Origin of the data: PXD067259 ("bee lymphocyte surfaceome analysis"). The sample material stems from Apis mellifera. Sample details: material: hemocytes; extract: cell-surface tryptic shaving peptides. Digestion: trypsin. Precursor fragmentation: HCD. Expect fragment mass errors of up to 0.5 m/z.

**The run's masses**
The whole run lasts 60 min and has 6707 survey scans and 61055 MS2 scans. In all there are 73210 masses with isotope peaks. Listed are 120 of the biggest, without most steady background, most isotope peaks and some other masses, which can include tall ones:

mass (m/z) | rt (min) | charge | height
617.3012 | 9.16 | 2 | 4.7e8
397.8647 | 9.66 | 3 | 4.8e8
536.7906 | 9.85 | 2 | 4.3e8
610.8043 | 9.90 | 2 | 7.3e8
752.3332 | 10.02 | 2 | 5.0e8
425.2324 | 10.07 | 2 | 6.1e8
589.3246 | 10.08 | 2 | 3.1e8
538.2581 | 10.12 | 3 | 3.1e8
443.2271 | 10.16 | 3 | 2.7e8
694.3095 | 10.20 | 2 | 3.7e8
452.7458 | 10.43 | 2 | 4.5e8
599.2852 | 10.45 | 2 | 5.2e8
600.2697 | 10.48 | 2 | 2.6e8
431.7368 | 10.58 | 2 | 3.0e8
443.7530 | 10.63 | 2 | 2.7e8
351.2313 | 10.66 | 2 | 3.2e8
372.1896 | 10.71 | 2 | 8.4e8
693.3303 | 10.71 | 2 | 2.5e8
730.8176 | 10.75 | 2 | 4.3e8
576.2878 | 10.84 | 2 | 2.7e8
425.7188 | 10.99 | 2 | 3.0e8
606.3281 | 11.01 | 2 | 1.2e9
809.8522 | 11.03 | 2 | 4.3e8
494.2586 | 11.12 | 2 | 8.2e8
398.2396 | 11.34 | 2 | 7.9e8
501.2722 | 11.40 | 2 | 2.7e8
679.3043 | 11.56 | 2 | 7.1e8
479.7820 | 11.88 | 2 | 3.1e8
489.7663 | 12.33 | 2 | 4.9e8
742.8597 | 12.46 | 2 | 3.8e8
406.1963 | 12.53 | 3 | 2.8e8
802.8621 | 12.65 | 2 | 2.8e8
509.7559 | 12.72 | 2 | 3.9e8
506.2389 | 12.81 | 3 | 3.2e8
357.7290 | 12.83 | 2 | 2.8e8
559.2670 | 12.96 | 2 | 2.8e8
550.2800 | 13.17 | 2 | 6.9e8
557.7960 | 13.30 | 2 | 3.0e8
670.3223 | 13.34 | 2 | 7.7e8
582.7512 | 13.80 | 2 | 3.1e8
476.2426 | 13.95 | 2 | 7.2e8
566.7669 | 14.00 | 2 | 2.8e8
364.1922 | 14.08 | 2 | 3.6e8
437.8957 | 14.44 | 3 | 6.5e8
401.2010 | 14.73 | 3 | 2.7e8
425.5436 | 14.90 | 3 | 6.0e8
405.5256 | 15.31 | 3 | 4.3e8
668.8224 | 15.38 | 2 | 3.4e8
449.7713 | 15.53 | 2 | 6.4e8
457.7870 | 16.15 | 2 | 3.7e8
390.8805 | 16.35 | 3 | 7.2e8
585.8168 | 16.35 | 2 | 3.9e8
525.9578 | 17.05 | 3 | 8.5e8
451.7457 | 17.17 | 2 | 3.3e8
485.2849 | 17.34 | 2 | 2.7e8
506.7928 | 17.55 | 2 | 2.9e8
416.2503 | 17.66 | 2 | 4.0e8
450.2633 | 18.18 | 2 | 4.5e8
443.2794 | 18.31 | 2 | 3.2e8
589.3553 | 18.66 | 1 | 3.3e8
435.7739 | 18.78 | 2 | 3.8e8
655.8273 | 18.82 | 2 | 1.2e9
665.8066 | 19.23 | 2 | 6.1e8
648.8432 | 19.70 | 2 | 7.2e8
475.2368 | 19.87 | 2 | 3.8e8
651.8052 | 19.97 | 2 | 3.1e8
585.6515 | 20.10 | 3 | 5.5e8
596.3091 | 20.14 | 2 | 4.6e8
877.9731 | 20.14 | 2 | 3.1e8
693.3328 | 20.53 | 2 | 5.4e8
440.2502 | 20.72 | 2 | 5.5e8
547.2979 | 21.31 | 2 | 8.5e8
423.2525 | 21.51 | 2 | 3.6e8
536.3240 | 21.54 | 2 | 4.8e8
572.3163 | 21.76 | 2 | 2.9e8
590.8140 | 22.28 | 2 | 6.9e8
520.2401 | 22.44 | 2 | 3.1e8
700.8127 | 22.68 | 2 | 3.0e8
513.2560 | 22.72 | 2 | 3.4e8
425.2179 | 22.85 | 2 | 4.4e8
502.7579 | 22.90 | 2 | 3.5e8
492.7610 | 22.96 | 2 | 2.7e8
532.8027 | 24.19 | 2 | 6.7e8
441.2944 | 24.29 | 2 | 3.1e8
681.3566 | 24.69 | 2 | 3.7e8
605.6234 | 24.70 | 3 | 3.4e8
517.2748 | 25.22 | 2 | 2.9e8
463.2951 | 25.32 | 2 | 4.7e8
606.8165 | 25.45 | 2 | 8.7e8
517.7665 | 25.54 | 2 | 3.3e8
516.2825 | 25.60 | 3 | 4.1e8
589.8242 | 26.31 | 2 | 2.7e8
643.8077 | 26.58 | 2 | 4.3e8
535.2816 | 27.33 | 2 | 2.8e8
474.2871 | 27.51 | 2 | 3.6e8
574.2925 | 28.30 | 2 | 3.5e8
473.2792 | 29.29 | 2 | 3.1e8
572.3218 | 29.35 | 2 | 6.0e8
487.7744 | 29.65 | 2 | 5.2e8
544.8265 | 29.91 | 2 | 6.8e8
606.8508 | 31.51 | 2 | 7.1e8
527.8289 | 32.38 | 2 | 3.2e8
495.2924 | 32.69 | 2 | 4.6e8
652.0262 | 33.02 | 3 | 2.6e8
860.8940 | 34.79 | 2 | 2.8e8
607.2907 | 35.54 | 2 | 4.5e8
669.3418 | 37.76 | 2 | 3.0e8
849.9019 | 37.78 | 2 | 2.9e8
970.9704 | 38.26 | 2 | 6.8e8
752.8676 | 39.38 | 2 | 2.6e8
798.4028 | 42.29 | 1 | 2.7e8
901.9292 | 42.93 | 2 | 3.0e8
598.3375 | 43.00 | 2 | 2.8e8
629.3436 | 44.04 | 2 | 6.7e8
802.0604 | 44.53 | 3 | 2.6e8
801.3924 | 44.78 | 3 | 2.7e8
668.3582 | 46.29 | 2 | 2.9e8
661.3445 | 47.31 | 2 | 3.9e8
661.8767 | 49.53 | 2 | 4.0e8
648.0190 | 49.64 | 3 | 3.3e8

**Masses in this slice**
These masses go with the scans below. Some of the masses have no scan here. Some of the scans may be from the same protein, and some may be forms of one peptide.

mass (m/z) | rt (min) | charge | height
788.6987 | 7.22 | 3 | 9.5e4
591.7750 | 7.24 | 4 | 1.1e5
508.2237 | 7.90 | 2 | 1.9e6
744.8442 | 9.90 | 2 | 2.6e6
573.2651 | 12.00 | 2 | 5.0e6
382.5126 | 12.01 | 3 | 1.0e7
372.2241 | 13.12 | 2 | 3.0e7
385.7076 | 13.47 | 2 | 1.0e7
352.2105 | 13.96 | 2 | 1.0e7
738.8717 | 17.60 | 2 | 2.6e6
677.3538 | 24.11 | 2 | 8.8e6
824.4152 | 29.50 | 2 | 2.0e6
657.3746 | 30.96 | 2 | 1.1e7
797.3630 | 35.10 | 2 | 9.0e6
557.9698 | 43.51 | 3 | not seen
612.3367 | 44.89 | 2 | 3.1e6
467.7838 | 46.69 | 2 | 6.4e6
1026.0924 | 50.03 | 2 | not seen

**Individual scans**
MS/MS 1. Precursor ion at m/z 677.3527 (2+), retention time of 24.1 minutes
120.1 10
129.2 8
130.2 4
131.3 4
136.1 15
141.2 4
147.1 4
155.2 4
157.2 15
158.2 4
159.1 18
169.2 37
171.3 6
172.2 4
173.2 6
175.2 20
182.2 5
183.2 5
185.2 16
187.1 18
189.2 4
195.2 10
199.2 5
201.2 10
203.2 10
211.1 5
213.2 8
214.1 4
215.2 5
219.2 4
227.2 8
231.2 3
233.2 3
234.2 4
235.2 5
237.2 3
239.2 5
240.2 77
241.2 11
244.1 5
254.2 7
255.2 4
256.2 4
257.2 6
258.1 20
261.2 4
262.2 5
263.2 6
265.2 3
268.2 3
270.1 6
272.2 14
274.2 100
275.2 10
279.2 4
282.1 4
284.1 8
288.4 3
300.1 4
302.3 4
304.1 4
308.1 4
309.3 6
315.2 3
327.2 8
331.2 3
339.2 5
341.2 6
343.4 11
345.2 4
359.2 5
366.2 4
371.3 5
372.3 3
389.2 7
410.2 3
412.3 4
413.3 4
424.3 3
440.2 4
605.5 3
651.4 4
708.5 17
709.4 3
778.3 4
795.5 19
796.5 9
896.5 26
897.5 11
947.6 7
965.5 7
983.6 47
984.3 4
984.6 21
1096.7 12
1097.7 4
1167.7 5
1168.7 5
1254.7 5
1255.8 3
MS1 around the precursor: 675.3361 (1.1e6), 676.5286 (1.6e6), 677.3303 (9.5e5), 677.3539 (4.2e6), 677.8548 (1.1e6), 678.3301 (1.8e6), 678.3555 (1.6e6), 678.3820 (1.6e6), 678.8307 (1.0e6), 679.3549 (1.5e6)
Candidate: VSALSTSGYVDVR (firm)
Matched peaks: y1 = 175.2, y2 = 274.2, y3 = 389.2, y5 = 651.4, y6 = 708.5, y7 = 795.5, y8 = 896.5, y9 = 983.6, y10 = 1096.7, y11 = 1167.7, y12 = 1254.7, b2 = 187.1, b3 = 258.1, y1-H2O = 157.2, y2-H2O = 256.2, y2-NH3 = 257.2, b2-H2O = 169.2, b3-H2O = 240.2, b10-H2O = 947.6, a2 = 159.1, a4 = 343.4, immonium Y = 136.1, y6 iso1 = 709.4, y7 iso1 = 796.5, y8 iso1 = 897.5, y10 iso1 = 1097.7, y11 iso1 = 1168.7, y12 iso1 = 1255.8

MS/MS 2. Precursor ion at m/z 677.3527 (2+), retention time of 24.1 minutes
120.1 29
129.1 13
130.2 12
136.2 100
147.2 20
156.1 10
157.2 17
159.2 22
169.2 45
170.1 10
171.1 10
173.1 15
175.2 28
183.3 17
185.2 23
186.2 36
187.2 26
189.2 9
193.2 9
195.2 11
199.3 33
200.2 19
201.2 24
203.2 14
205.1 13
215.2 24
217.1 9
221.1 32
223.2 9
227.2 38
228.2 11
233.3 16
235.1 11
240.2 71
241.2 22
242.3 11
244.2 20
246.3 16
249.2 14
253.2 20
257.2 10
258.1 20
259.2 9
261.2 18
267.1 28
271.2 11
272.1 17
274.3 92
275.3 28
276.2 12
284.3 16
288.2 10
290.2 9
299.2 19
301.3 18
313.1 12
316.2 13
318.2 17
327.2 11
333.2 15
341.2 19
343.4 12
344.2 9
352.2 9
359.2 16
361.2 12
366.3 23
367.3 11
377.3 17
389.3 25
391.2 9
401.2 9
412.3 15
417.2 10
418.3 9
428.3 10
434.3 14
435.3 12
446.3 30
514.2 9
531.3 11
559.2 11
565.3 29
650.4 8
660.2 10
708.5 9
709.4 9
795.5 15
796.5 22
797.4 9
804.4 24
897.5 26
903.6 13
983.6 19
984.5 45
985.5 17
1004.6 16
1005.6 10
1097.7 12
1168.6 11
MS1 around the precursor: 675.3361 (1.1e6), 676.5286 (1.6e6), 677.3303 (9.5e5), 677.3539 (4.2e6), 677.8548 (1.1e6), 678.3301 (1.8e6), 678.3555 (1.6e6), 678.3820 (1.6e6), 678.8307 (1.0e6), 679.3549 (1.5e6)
Same precursor as scan 1 and at about the same time. Shared peaks include that scan's b3, y1, y2, y3, y6, y7 and y9.
Candidate: VSALSTSGYVDVR (firm)
Matched peaks: y1 = 175.2, y2 = 274.3, y3 = 389.3, y6 = 708.5, y7 = 795.5, y9 = 983.6, b3 = 258.1, y1-H2O = 157.2, b2-H2O = 169.2, b3-H2O = 240.2, a2 = 159.2, a4 = 343.4, immonium Y = 136.2

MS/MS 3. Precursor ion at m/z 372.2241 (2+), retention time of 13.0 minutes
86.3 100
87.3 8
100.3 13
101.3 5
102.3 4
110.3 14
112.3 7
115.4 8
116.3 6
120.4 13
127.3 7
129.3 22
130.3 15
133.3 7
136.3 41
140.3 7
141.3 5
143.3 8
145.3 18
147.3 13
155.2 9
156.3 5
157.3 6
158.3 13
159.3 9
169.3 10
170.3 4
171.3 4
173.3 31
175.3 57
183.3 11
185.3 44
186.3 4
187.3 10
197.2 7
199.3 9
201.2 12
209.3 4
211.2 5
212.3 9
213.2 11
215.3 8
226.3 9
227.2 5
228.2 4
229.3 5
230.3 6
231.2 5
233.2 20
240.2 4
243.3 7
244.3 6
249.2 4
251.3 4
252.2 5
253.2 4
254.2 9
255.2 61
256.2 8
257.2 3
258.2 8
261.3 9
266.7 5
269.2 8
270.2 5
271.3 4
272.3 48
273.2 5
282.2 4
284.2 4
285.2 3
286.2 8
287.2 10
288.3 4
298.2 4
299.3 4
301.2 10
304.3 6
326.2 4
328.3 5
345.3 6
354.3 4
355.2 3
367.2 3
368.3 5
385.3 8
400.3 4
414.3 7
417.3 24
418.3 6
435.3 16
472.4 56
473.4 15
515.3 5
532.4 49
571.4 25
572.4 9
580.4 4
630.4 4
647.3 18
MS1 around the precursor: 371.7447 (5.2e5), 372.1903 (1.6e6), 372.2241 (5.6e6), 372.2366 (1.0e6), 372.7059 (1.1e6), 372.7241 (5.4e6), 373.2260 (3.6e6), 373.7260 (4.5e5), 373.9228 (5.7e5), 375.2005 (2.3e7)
Candidate: unassigned

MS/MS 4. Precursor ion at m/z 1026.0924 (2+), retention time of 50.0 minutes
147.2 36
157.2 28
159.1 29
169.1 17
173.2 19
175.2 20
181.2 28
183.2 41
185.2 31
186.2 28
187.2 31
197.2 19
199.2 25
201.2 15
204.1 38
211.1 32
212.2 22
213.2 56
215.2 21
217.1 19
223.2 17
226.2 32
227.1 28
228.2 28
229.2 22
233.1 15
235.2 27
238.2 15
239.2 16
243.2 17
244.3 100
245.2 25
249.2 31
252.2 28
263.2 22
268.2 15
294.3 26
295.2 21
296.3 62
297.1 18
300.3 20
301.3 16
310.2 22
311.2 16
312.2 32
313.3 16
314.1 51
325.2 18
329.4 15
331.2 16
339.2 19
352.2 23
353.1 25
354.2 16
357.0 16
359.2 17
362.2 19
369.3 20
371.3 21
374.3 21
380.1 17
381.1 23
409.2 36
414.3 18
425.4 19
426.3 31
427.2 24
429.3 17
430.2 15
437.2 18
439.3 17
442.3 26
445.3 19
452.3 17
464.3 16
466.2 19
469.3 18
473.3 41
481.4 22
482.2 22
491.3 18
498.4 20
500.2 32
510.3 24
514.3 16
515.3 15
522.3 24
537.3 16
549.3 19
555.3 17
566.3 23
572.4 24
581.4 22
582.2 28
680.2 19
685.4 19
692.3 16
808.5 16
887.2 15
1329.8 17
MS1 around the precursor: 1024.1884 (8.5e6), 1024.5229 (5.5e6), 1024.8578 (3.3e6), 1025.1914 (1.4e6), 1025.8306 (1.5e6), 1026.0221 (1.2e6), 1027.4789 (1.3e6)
Candidate: unknown

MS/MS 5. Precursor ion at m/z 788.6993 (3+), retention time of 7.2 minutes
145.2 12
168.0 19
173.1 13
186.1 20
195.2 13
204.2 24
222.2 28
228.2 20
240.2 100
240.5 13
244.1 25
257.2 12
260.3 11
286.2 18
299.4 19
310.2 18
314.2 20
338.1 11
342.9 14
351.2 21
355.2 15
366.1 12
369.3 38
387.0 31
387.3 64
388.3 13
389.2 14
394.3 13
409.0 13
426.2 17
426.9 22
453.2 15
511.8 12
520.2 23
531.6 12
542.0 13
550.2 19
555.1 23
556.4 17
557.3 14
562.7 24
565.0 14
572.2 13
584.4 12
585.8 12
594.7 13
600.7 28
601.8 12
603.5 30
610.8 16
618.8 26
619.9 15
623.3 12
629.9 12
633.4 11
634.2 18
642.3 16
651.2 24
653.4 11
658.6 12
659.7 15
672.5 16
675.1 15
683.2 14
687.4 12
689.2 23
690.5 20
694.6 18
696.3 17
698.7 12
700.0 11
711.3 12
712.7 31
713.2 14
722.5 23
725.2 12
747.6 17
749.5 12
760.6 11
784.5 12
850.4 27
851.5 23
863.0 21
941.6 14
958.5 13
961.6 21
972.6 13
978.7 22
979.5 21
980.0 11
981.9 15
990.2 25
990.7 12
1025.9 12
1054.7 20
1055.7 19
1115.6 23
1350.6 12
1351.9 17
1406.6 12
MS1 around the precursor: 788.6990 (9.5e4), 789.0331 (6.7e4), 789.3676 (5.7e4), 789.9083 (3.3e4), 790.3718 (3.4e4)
Candidate: EKEPTGTSQQYHQQATSNSSR (good)
Matched peaks: y5 = 550.2, y6 = 651.2, y7 = 722.5, y8 = 850.4, y9 = 978.7, y10 = 1115.6, y12 = 1406.6, b3 = 387.3, b6 = 642.3, b9 = 958.5, b2-H2O = 240.2, b3-H2O = 369.3, b3 iso1 = 388.3

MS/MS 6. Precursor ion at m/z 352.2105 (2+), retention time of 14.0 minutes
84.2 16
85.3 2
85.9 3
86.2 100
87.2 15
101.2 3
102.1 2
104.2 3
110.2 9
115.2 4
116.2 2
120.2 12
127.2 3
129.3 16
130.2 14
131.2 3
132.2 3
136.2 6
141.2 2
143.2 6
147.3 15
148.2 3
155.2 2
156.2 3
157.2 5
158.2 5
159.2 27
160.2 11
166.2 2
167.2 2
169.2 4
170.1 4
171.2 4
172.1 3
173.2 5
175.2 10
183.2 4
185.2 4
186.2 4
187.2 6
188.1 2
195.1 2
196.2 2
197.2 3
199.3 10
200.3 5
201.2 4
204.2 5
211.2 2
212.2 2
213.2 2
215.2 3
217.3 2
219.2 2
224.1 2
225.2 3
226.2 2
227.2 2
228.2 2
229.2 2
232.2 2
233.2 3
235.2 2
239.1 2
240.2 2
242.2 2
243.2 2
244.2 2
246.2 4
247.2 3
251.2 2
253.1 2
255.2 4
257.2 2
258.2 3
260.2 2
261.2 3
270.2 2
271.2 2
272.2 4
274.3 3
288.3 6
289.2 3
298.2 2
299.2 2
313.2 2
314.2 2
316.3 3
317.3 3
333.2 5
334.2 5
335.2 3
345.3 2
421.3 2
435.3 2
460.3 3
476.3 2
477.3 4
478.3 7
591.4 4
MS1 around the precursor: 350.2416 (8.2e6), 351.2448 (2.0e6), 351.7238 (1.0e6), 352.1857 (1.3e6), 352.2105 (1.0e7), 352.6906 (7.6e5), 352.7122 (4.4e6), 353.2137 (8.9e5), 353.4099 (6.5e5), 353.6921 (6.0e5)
Candidate: unknown

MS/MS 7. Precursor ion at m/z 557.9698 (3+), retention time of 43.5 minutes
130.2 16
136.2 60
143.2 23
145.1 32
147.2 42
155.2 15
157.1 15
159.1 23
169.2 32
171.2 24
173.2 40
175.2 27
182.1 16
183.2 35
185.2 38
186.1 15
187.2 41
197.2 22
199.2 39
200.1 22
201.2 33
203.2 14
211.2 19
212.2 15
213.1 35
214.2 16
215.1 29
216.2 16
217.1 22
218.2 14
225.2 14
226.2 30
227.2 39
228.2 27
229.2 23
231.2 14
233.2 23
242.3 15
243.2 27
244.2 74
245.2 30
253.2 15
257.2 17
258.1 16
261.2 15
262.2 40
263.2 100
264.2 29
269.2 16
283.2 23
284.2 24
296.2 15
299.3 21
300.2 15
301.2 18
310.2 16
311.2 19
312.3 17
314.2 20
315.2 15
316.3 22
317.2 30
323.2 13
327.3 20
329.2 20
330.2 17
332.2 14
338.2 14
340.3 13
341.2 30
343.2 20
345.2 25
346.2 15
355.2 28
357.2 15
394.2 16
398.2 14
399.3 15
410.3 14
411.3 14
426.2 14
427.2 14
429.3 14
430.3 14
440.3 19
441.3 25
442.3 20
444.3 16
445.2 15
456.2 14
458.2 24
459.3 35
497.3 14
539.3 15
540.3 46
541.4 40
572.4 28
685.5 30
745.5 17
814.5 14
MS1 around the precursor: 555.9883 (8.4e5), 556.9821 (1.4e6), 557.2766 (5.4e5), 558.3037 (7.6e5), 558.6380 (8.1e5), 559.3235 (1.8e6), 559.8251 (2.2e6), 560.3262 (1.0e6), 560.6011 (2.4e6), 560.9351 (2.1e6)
Candidate: YPQELGGLELLNTPK (firm)
Matched peaks: y1 = 147.2, y2 = 244.2, y3 = 345.2, y3++ = 173.2, y4 = 459.3, y5 = 572.4, y6 = 685.5, y7 = 814.5, b2 = 261.2, b7 = 745.5, immonium Y = 136.2

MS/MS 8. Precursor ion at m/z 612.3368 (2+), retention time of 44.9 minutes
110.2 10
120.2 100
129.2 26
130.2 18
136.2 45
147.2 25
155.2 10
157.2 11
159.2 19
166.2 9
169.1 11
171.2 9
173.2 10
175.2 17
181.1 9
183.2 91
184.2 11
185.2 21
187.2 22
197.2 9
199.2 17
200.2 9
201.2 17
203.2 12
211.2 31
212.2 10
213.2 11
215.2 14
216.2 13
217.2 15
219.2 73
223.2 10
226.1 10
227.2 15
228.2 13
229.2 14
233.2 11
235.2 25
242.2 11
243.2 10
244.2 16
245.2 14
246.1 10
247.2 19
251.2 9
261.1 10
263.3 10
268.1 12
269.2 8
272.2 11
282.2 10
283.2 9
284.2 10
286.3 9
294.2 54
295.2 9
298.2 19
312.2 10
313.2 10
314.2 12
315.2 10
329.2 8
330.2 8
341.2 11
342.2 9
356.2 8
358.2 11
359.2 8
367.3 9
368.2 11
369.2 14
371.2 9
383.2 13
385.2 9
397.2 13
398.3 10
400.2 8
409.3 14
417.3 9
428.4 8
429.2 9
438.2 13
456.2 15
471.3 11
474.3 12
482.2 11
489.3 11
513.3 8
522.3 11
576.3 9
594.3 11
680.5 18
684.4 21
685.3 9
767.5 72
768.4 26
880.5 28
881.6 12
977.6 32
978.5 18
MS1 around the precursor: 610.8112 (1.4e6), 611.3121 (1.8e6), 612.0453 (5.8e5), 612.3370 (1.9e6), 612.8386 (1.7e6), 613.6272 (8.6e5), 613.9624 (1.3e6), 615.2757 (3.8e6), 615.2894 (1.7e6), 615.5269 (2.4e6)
Candidate: VFPLSGTLDFK (firm)
Matched peaks: y1 = 147.2, y2 = 294.2, y3 = 409.3, y4 = 522.3, y6 = 680.5, y7 = 767.5, y8 = 880.5, y9 = 977.6, b2 = 247.2, b2-H2O = 229.2, b7-H2O = 684.4, a2 = 219.2, immonium F = 120.2, b7-H2O iso1 = 685.3, y7 iso1 = 768.4, y8 iso1 = 881.6, y9 iso1 = 978.5

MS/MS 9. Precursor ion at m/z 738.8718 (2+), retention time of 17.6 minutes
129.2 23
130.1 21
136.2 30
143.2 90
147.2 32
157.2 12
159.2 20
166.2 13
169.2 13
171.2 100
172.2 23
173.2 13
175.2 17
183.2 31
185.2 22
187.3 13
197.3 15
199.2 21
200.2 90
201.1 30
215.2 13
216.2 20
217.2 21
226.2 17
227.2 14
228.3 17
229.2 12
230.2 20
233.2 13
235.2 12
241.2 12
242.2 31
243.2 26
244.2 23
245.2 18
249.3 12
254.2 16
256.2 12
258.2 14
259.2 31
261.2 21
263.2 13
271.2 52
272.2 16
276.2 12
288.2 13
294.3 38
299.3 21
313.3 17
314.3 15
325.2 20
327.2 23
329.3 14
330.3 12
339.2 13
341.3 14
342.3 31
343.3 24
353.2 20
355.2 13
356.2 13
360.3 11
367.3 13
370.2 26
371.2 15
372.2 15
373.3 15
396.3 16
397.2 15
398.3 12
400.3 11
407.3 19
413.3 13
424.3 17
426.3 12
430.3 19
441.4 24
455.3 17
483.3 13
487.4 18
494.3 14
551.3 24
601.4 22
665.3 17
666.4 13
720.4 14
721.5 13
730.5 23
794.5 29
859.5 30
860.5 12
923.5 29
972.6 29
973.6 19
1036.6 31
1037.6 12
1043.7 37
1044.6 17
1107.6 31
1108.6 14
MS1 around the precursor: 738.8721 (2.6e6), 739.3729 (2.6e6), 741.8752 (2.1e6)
Candidate: AVAQALEENGSLM(ox)K (firm)
Matched peaks: y1 = 147.2, y2 = 294.3, y3 = 407.3, y4 = 494.3, y5 = 551.3, y6 = 665.3, y7 = 794.5, y8 = 923.5, y9 = 1036.6, y10 = 1107.6, b2 = 171.2, b3 = 242.2, b4 = 370.2, b5 = 441.4, y1-H2O = 129.2, y2-H2O = 276.2, b4-NH3 = 353.2, b5-NH3 = 424.3, a2 = 143.2, a4 = 342.3, a5 = 413.3, y9 iso1 = 1037.6, y10 iso1 = 1108.6

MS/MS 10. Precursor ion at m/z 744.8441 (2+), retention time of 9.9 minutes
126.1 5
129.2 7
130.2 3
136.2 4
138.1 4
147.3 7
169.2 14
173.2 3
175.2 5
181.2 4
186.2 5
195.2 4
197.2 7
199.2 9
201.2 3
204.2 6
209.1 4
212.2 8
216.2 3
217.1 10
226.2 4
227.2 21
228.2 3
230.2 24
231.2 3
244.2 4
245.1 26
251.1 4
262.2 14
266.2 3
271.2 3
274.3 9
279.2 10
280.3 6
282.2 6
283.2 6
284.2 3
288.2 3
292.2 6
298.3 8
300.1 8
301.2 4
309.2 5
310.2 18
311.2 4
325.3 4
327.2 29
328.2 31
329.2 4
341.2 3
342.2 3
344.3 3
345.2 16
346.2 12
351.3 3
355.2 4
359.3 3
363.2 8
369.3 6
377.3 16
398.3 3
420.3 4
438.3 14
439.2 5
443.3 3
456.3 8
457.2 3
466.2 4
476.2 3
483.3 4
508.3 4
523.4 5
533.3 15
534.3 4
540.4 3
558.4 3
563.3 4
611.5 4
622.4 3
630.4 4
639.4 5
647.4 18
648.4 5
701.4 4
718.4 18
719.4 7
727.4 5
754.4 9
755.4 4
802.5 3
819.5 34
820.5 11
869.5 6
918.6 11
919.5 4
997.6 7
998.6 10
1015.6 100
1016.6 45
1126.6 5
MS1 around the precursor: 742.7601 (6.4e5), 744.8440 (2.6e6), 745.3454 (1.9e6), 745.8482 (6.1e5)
Candidate: EDTQPVTANGVDDK (firm)
Matched peaks: y1 = 147.3, y2 = 262.2, y3 = 377.3, y5 = 533.3, y6 = 647.4, y7 = 718.4, y8 = 819.5, y9 = 918.6, y10 = 1015.6, b2 = 245.1, b3 = 346.2, y1-H2O = 129.2, y2-H2O = 244.2, y3-H2O = 359.3, y6-NH3 = 630.4, y7-NH3 = 701.4, y8-NH3 = 802.5, y10-H2O = 997.6, y10-NH3 = 998.6, y11-NH3 = 1126.6, b2-H2O = 227.2, b3-H2O = 328.2, b4-H2O = 456.3, b7-NH3 = 754.4, a2 = 217.1, y5 iso1 = 534.3, y6 iso1 = 648.4, y7 iso1 = 719.4, b7-NH3 iso1 = 755.4, y8 iso1 = 820.5, y9 iso1 = 919.5, y10 iso1 = 1016.6

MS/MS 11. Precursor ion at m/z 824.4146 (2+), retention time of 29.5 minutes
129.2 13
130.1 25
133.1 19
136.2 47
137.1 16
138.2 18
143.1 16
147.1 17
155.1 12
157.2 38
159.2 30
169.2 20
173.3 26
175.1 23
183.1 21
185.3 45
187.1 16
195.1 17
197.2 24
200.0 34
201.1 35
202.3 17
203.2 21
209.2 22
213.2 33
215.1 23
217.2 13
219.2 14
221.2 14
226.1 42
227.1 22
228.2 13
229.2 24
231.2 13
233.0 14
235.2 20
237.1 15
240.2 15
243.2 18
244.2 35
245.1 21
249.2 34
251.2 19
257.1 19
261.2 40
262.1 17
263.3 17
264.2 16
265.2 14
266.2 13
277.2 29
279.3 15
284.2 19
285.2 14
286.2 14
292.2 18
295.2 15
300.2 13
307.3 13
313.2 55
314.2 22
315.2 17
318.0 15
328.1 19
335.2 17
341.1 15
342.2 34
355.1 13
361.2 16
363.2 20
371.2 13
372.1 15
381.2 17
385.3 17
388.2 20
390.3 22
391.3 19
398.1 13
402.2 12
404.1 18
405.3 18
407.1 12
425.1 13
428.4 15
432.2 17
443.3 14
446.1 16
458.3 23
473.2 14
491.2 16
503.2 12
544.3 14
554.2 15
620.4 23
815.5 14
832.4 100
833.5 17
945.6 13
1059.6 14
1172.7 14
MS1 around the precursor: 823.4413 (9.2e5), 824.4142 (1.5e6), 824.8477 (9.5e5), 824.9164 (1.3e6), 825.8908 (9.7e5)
Candidate: LAQYLNIPDETENK (firm)
Matched peaks: y1 = 147.1, y2 = 261.2, y3 = 390.3, y5 = 620.4, y7 = 832.4, y8 = 945.6, y9 = 1059.6, y10 = 1172.7, b2 = 185.3, b3 = 313.2, y2-H2O = 243.2, y2-NH3 = 244.2, b3-H2O = 295.2, b4-H2O = 458.3, a2 = 157.2, precursor-H2O++ = 815.5, immonium Y = 136.2, y7 iso1 = 833.5

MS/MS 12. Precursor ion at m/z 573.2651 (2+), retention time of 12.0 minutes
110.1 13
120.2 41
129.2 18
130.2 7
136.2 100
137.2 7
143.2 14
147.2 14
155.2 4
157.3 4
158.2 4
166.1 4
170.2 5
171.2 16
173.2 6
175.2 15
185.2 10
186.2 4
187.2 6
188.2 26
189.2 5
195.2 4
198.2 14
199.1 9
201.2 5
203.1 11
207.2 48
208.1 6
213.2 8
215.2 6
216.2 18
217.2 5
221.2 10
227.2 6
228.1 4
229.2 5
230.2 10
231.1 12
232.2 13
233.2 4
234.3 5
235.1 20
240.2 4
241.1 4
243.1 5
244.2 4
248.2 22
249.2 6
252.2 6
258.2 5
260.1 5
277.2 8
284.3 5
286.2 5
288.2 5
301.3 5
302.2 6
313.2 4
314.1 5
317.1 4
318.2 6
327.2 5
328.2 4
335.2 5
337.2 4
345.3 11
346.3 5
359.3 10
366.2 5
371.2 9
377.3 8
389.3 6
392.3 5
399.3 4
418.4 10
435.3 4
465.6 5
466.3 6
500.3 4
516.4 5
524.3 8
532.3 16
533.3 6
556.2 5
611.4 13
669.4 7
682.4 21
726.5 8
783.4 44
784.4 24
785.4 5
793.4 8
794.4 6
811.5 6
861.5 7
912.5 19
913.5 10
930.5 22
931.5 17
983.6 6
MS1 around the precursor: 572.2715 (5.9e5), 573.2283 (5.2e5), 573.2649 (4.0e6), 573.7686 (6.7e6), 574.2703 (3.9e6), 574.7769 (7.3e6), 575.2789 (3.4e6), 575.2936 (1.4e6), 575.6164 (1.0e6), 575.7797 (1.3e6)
Candidate: NTFGGHNWGR (firm)
Matched peaks: y1 = 175.2, y2 = 232.2, y3 = 418.4, y4 = 532.3, y5 = 669.4, y6 = 726.5, y7 = 783.4, y8 = 930.5, b2 = 216.2, y2-NH3 = 215.2, b2-H2O = 198.2, b3-H2O = 345.3, a2 = 188.2, immonium H = 110.1, immonium F = 120.2, y4 iso1 = 533.3, y7 iso1 = 784.4, y8 iso1 = 931.5

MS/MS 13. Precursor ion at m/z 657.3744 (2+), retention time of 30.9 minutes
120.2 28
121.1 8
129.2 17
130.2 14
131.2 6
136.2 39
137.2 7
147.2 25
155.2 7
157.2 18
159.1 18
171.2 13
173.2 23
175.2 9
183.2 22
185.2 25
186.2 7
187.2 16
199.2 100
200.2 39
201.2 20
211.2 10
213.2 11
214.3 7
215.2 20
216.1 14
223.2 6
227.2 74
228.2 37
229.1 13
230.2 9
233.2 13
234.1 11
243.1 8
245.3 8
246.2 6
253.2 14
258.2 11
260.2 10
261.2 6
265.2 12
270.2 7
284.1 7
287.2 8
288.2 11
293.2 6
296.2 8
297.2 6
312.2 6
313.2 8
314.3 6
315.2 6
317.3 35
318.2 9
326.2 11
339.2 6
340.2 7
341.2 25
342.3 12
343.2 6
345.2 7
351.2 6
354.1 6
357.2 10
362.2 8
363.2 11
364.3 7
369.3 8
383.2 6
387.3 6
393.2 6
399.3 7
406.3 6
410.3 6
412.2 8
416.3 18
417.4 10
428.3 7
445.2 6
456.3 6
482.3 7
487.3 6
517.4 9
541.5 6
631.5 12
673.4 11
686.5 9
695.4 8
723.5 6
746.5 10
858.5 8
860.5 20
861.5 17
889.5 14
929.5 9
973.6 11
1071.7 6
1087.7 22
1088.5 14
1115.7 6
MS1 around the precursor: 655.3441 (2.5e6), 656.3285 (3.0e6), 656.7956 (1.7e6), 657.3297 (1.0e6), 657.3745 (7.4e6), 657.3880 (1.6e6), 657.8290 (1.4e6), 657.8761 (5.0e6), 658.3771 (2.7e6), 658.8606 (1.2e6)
Candidate: ILNLNDNTVGLK (firm)
Matched peaks: y1 = 147.2, y2 = 260.2, y3 = 317.3, y4 = 416.3, y5 = 517.4, y6 = 631.5, y7 = 746.5, y8 = 860.5, y9 = 973.6, y10 = 1087.7, b2 = 227.2, b3 = 341.2, y1-H2O = 129.2, y4-NH3 = 399.3, a2 = 199.2, a3 = 313.2, y10 iso1 = 1088.5

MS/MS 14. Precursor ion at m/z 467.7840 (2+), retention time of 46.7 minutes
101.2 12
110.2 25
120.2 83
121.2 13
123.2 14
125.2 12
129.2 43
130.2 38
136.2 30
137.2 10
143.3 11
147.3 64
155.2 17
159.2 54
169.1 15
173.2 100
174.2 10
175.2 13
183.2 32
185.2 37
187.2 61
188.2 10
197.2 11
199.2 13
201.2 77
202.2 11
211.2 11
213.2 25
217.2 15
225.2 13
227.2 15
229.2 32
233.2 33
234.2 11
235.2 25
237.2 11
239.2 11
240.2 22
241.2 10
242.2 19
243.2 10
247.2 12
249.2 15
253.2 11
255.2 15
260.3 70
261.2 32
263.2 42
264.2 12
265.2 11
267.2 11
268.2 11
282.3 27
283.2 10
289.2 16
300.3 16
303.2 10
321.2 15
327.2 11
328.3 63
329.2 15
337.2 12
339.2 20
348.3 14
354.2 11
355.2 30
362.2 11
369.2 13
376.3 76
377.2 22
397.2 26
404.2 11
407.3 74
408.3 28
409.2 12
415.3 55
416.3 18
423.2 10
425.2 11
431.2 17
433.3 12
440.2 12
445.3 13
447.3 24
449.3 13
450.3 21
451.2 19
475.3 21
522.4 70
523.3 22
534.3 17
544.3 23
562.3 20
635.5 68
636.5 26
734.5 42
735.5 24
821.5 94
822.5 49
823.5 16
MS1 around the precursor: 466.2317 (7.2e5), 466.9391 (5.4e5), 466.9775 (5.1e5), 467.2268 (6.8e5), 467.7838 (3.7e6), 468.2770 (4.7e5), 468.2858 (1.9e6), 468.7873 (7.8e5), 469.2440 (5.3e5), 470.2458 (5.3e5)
Candidate: ISVIDFLK (firm)
Matched peaks: y1 = 147.3, y2 = 260.3, y3 = 407.3, y4 = 522.4, y5 = 635.5, y6 = 734.5, y7 = 821.5, b2 = 201.2, b3 = 300.3, y1-H2O = 129.2, y2-H2O = 242.2, b2-H2O = 183.2, b3-H2O = 282.3, a2 = 173.2, immonium F = 120.2, y3 iso1 = 408.3, y4 iso1 = 523.3, y5 iso1 = 636.5, y6 iso1 = 735.5, y7 iso1 = 822.5

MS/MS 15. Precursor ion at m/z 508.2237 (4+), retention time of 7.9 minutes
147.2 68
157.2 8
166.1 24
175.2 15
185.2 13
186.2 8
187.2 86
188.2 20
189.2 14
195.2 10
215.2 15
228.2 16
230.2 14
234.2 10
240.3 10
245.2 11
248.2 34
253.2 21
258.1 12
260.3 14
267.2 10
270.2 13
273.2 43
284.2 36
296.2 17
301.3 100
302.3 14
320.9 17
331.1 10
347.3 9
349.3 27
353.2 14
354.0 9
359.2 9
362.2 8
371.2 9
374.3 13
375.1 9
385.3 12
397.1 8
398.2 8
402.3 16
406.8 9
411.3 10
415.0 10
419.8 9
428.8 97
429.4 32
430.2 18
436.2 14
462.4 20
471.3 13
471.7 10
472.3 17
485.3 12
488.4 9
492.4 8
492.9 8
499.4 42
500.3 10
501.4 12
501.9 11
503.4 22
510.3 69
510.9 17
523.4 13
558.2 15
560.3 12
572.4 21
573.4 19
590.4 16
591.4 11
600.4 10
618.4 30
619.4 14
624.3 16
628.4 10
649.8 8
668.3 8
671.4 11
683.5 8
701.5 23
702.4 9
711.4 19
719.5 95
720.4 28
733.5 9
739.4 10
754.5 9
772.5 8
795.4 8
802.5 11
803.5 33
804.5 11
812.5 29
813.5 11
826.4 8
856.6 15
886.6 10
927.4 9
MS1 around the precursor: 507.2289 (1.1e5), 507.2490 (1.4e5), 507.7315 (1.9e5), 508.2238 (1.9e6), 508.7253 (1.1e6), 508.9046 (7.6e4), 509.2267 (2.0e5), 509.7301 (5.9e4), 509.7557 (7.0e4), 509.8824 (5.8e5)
Candidate: unidentified

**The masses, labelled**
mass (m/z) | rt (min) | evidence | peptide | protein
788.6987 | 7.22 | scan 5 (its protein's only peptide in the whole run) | EKEPTGTSQQYHQQATSNSSR | La-related protein 4 isoform X1 (A0A7M7MN56) (rests on one peptide)
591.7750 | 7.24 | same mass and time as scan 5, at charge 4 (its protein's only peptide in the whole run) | EKEPTGTSQQYHQQATSNSSR | La-related protein 4 isoform X1 (A0A7M7MN56) (rests on one peptide)
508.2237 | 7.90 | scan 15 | not assigned | -
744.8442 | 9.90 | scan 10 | EDTQPVTANGVDDK | Novel acetylcholine receptor chaperone (A0A7M7R869)
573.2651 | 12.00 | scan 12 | NTFGGHNWGR | Derlin (A0A7M7G0I5)
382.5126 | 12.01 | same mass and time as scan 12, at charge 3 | NTFGGHNWGR | Derlin (A0A7M7G0I5)
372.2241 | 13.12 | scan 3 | not assigned | -
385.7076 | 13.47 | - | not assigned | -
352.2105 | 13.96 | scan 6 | not assigned | -
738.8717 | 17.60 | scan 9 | AVAQALEENGSLM(ox)K | Ran GTPase-activating protein 1 isoform X1 (A0A7M7R5V8)
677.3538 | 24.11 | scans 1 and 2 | VSALSTSGYVDVR | Ran GTPase-activating protein 1 isoform X1 (A0A7M7R5V8)
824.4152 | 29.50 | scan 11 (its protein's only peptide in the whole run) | LAQYLNIPDETENK | Ribonuclease H2 subunit B (A0A7M7R7P1) (rests on one peptide)
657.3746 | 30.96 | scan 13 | ILNLNDNTVGLK | Ran GTPase-activating protein 1 isoform X1 (A0A7M7R5V8)
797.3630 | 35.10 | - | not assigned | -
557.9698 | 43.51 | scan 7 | YPQELGGLELLNTPK | Derlin (A0A7M7G0I5)
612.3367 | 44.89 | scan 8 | VFPLSGTLDFK | Novel acetylcholine receptor chaperone (A0A7M7R869)
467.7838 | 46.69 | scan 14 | ISVIDFLK | Ran GTPase-activating protein 1 isoform X1 (A0A7M7R5V8)
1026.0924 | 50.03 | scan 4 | not assigned | -

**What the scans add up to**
- Scans 1, 2, 9, 13 and 14: 4 peptides of Ran GTPase-activating protein 1 isoform X1 (411909, A0A7M7R5V8). These scans cover residues 70-83, 244-255, 420-427 and 474-486 of its 598 residues.
- Scans 7 and 12: 2 peptides of Derlin (727262, A0A7M7G0I5). These scans cover residues 190-204 and 235-244 of its 250 residues.
- Scans 8 and 10: 2 peptides of Novel acetylcholine receptor chaperone (551755, A0A7M7R869). These scans cover residues 47-57 and 138-151 of its 156 residues.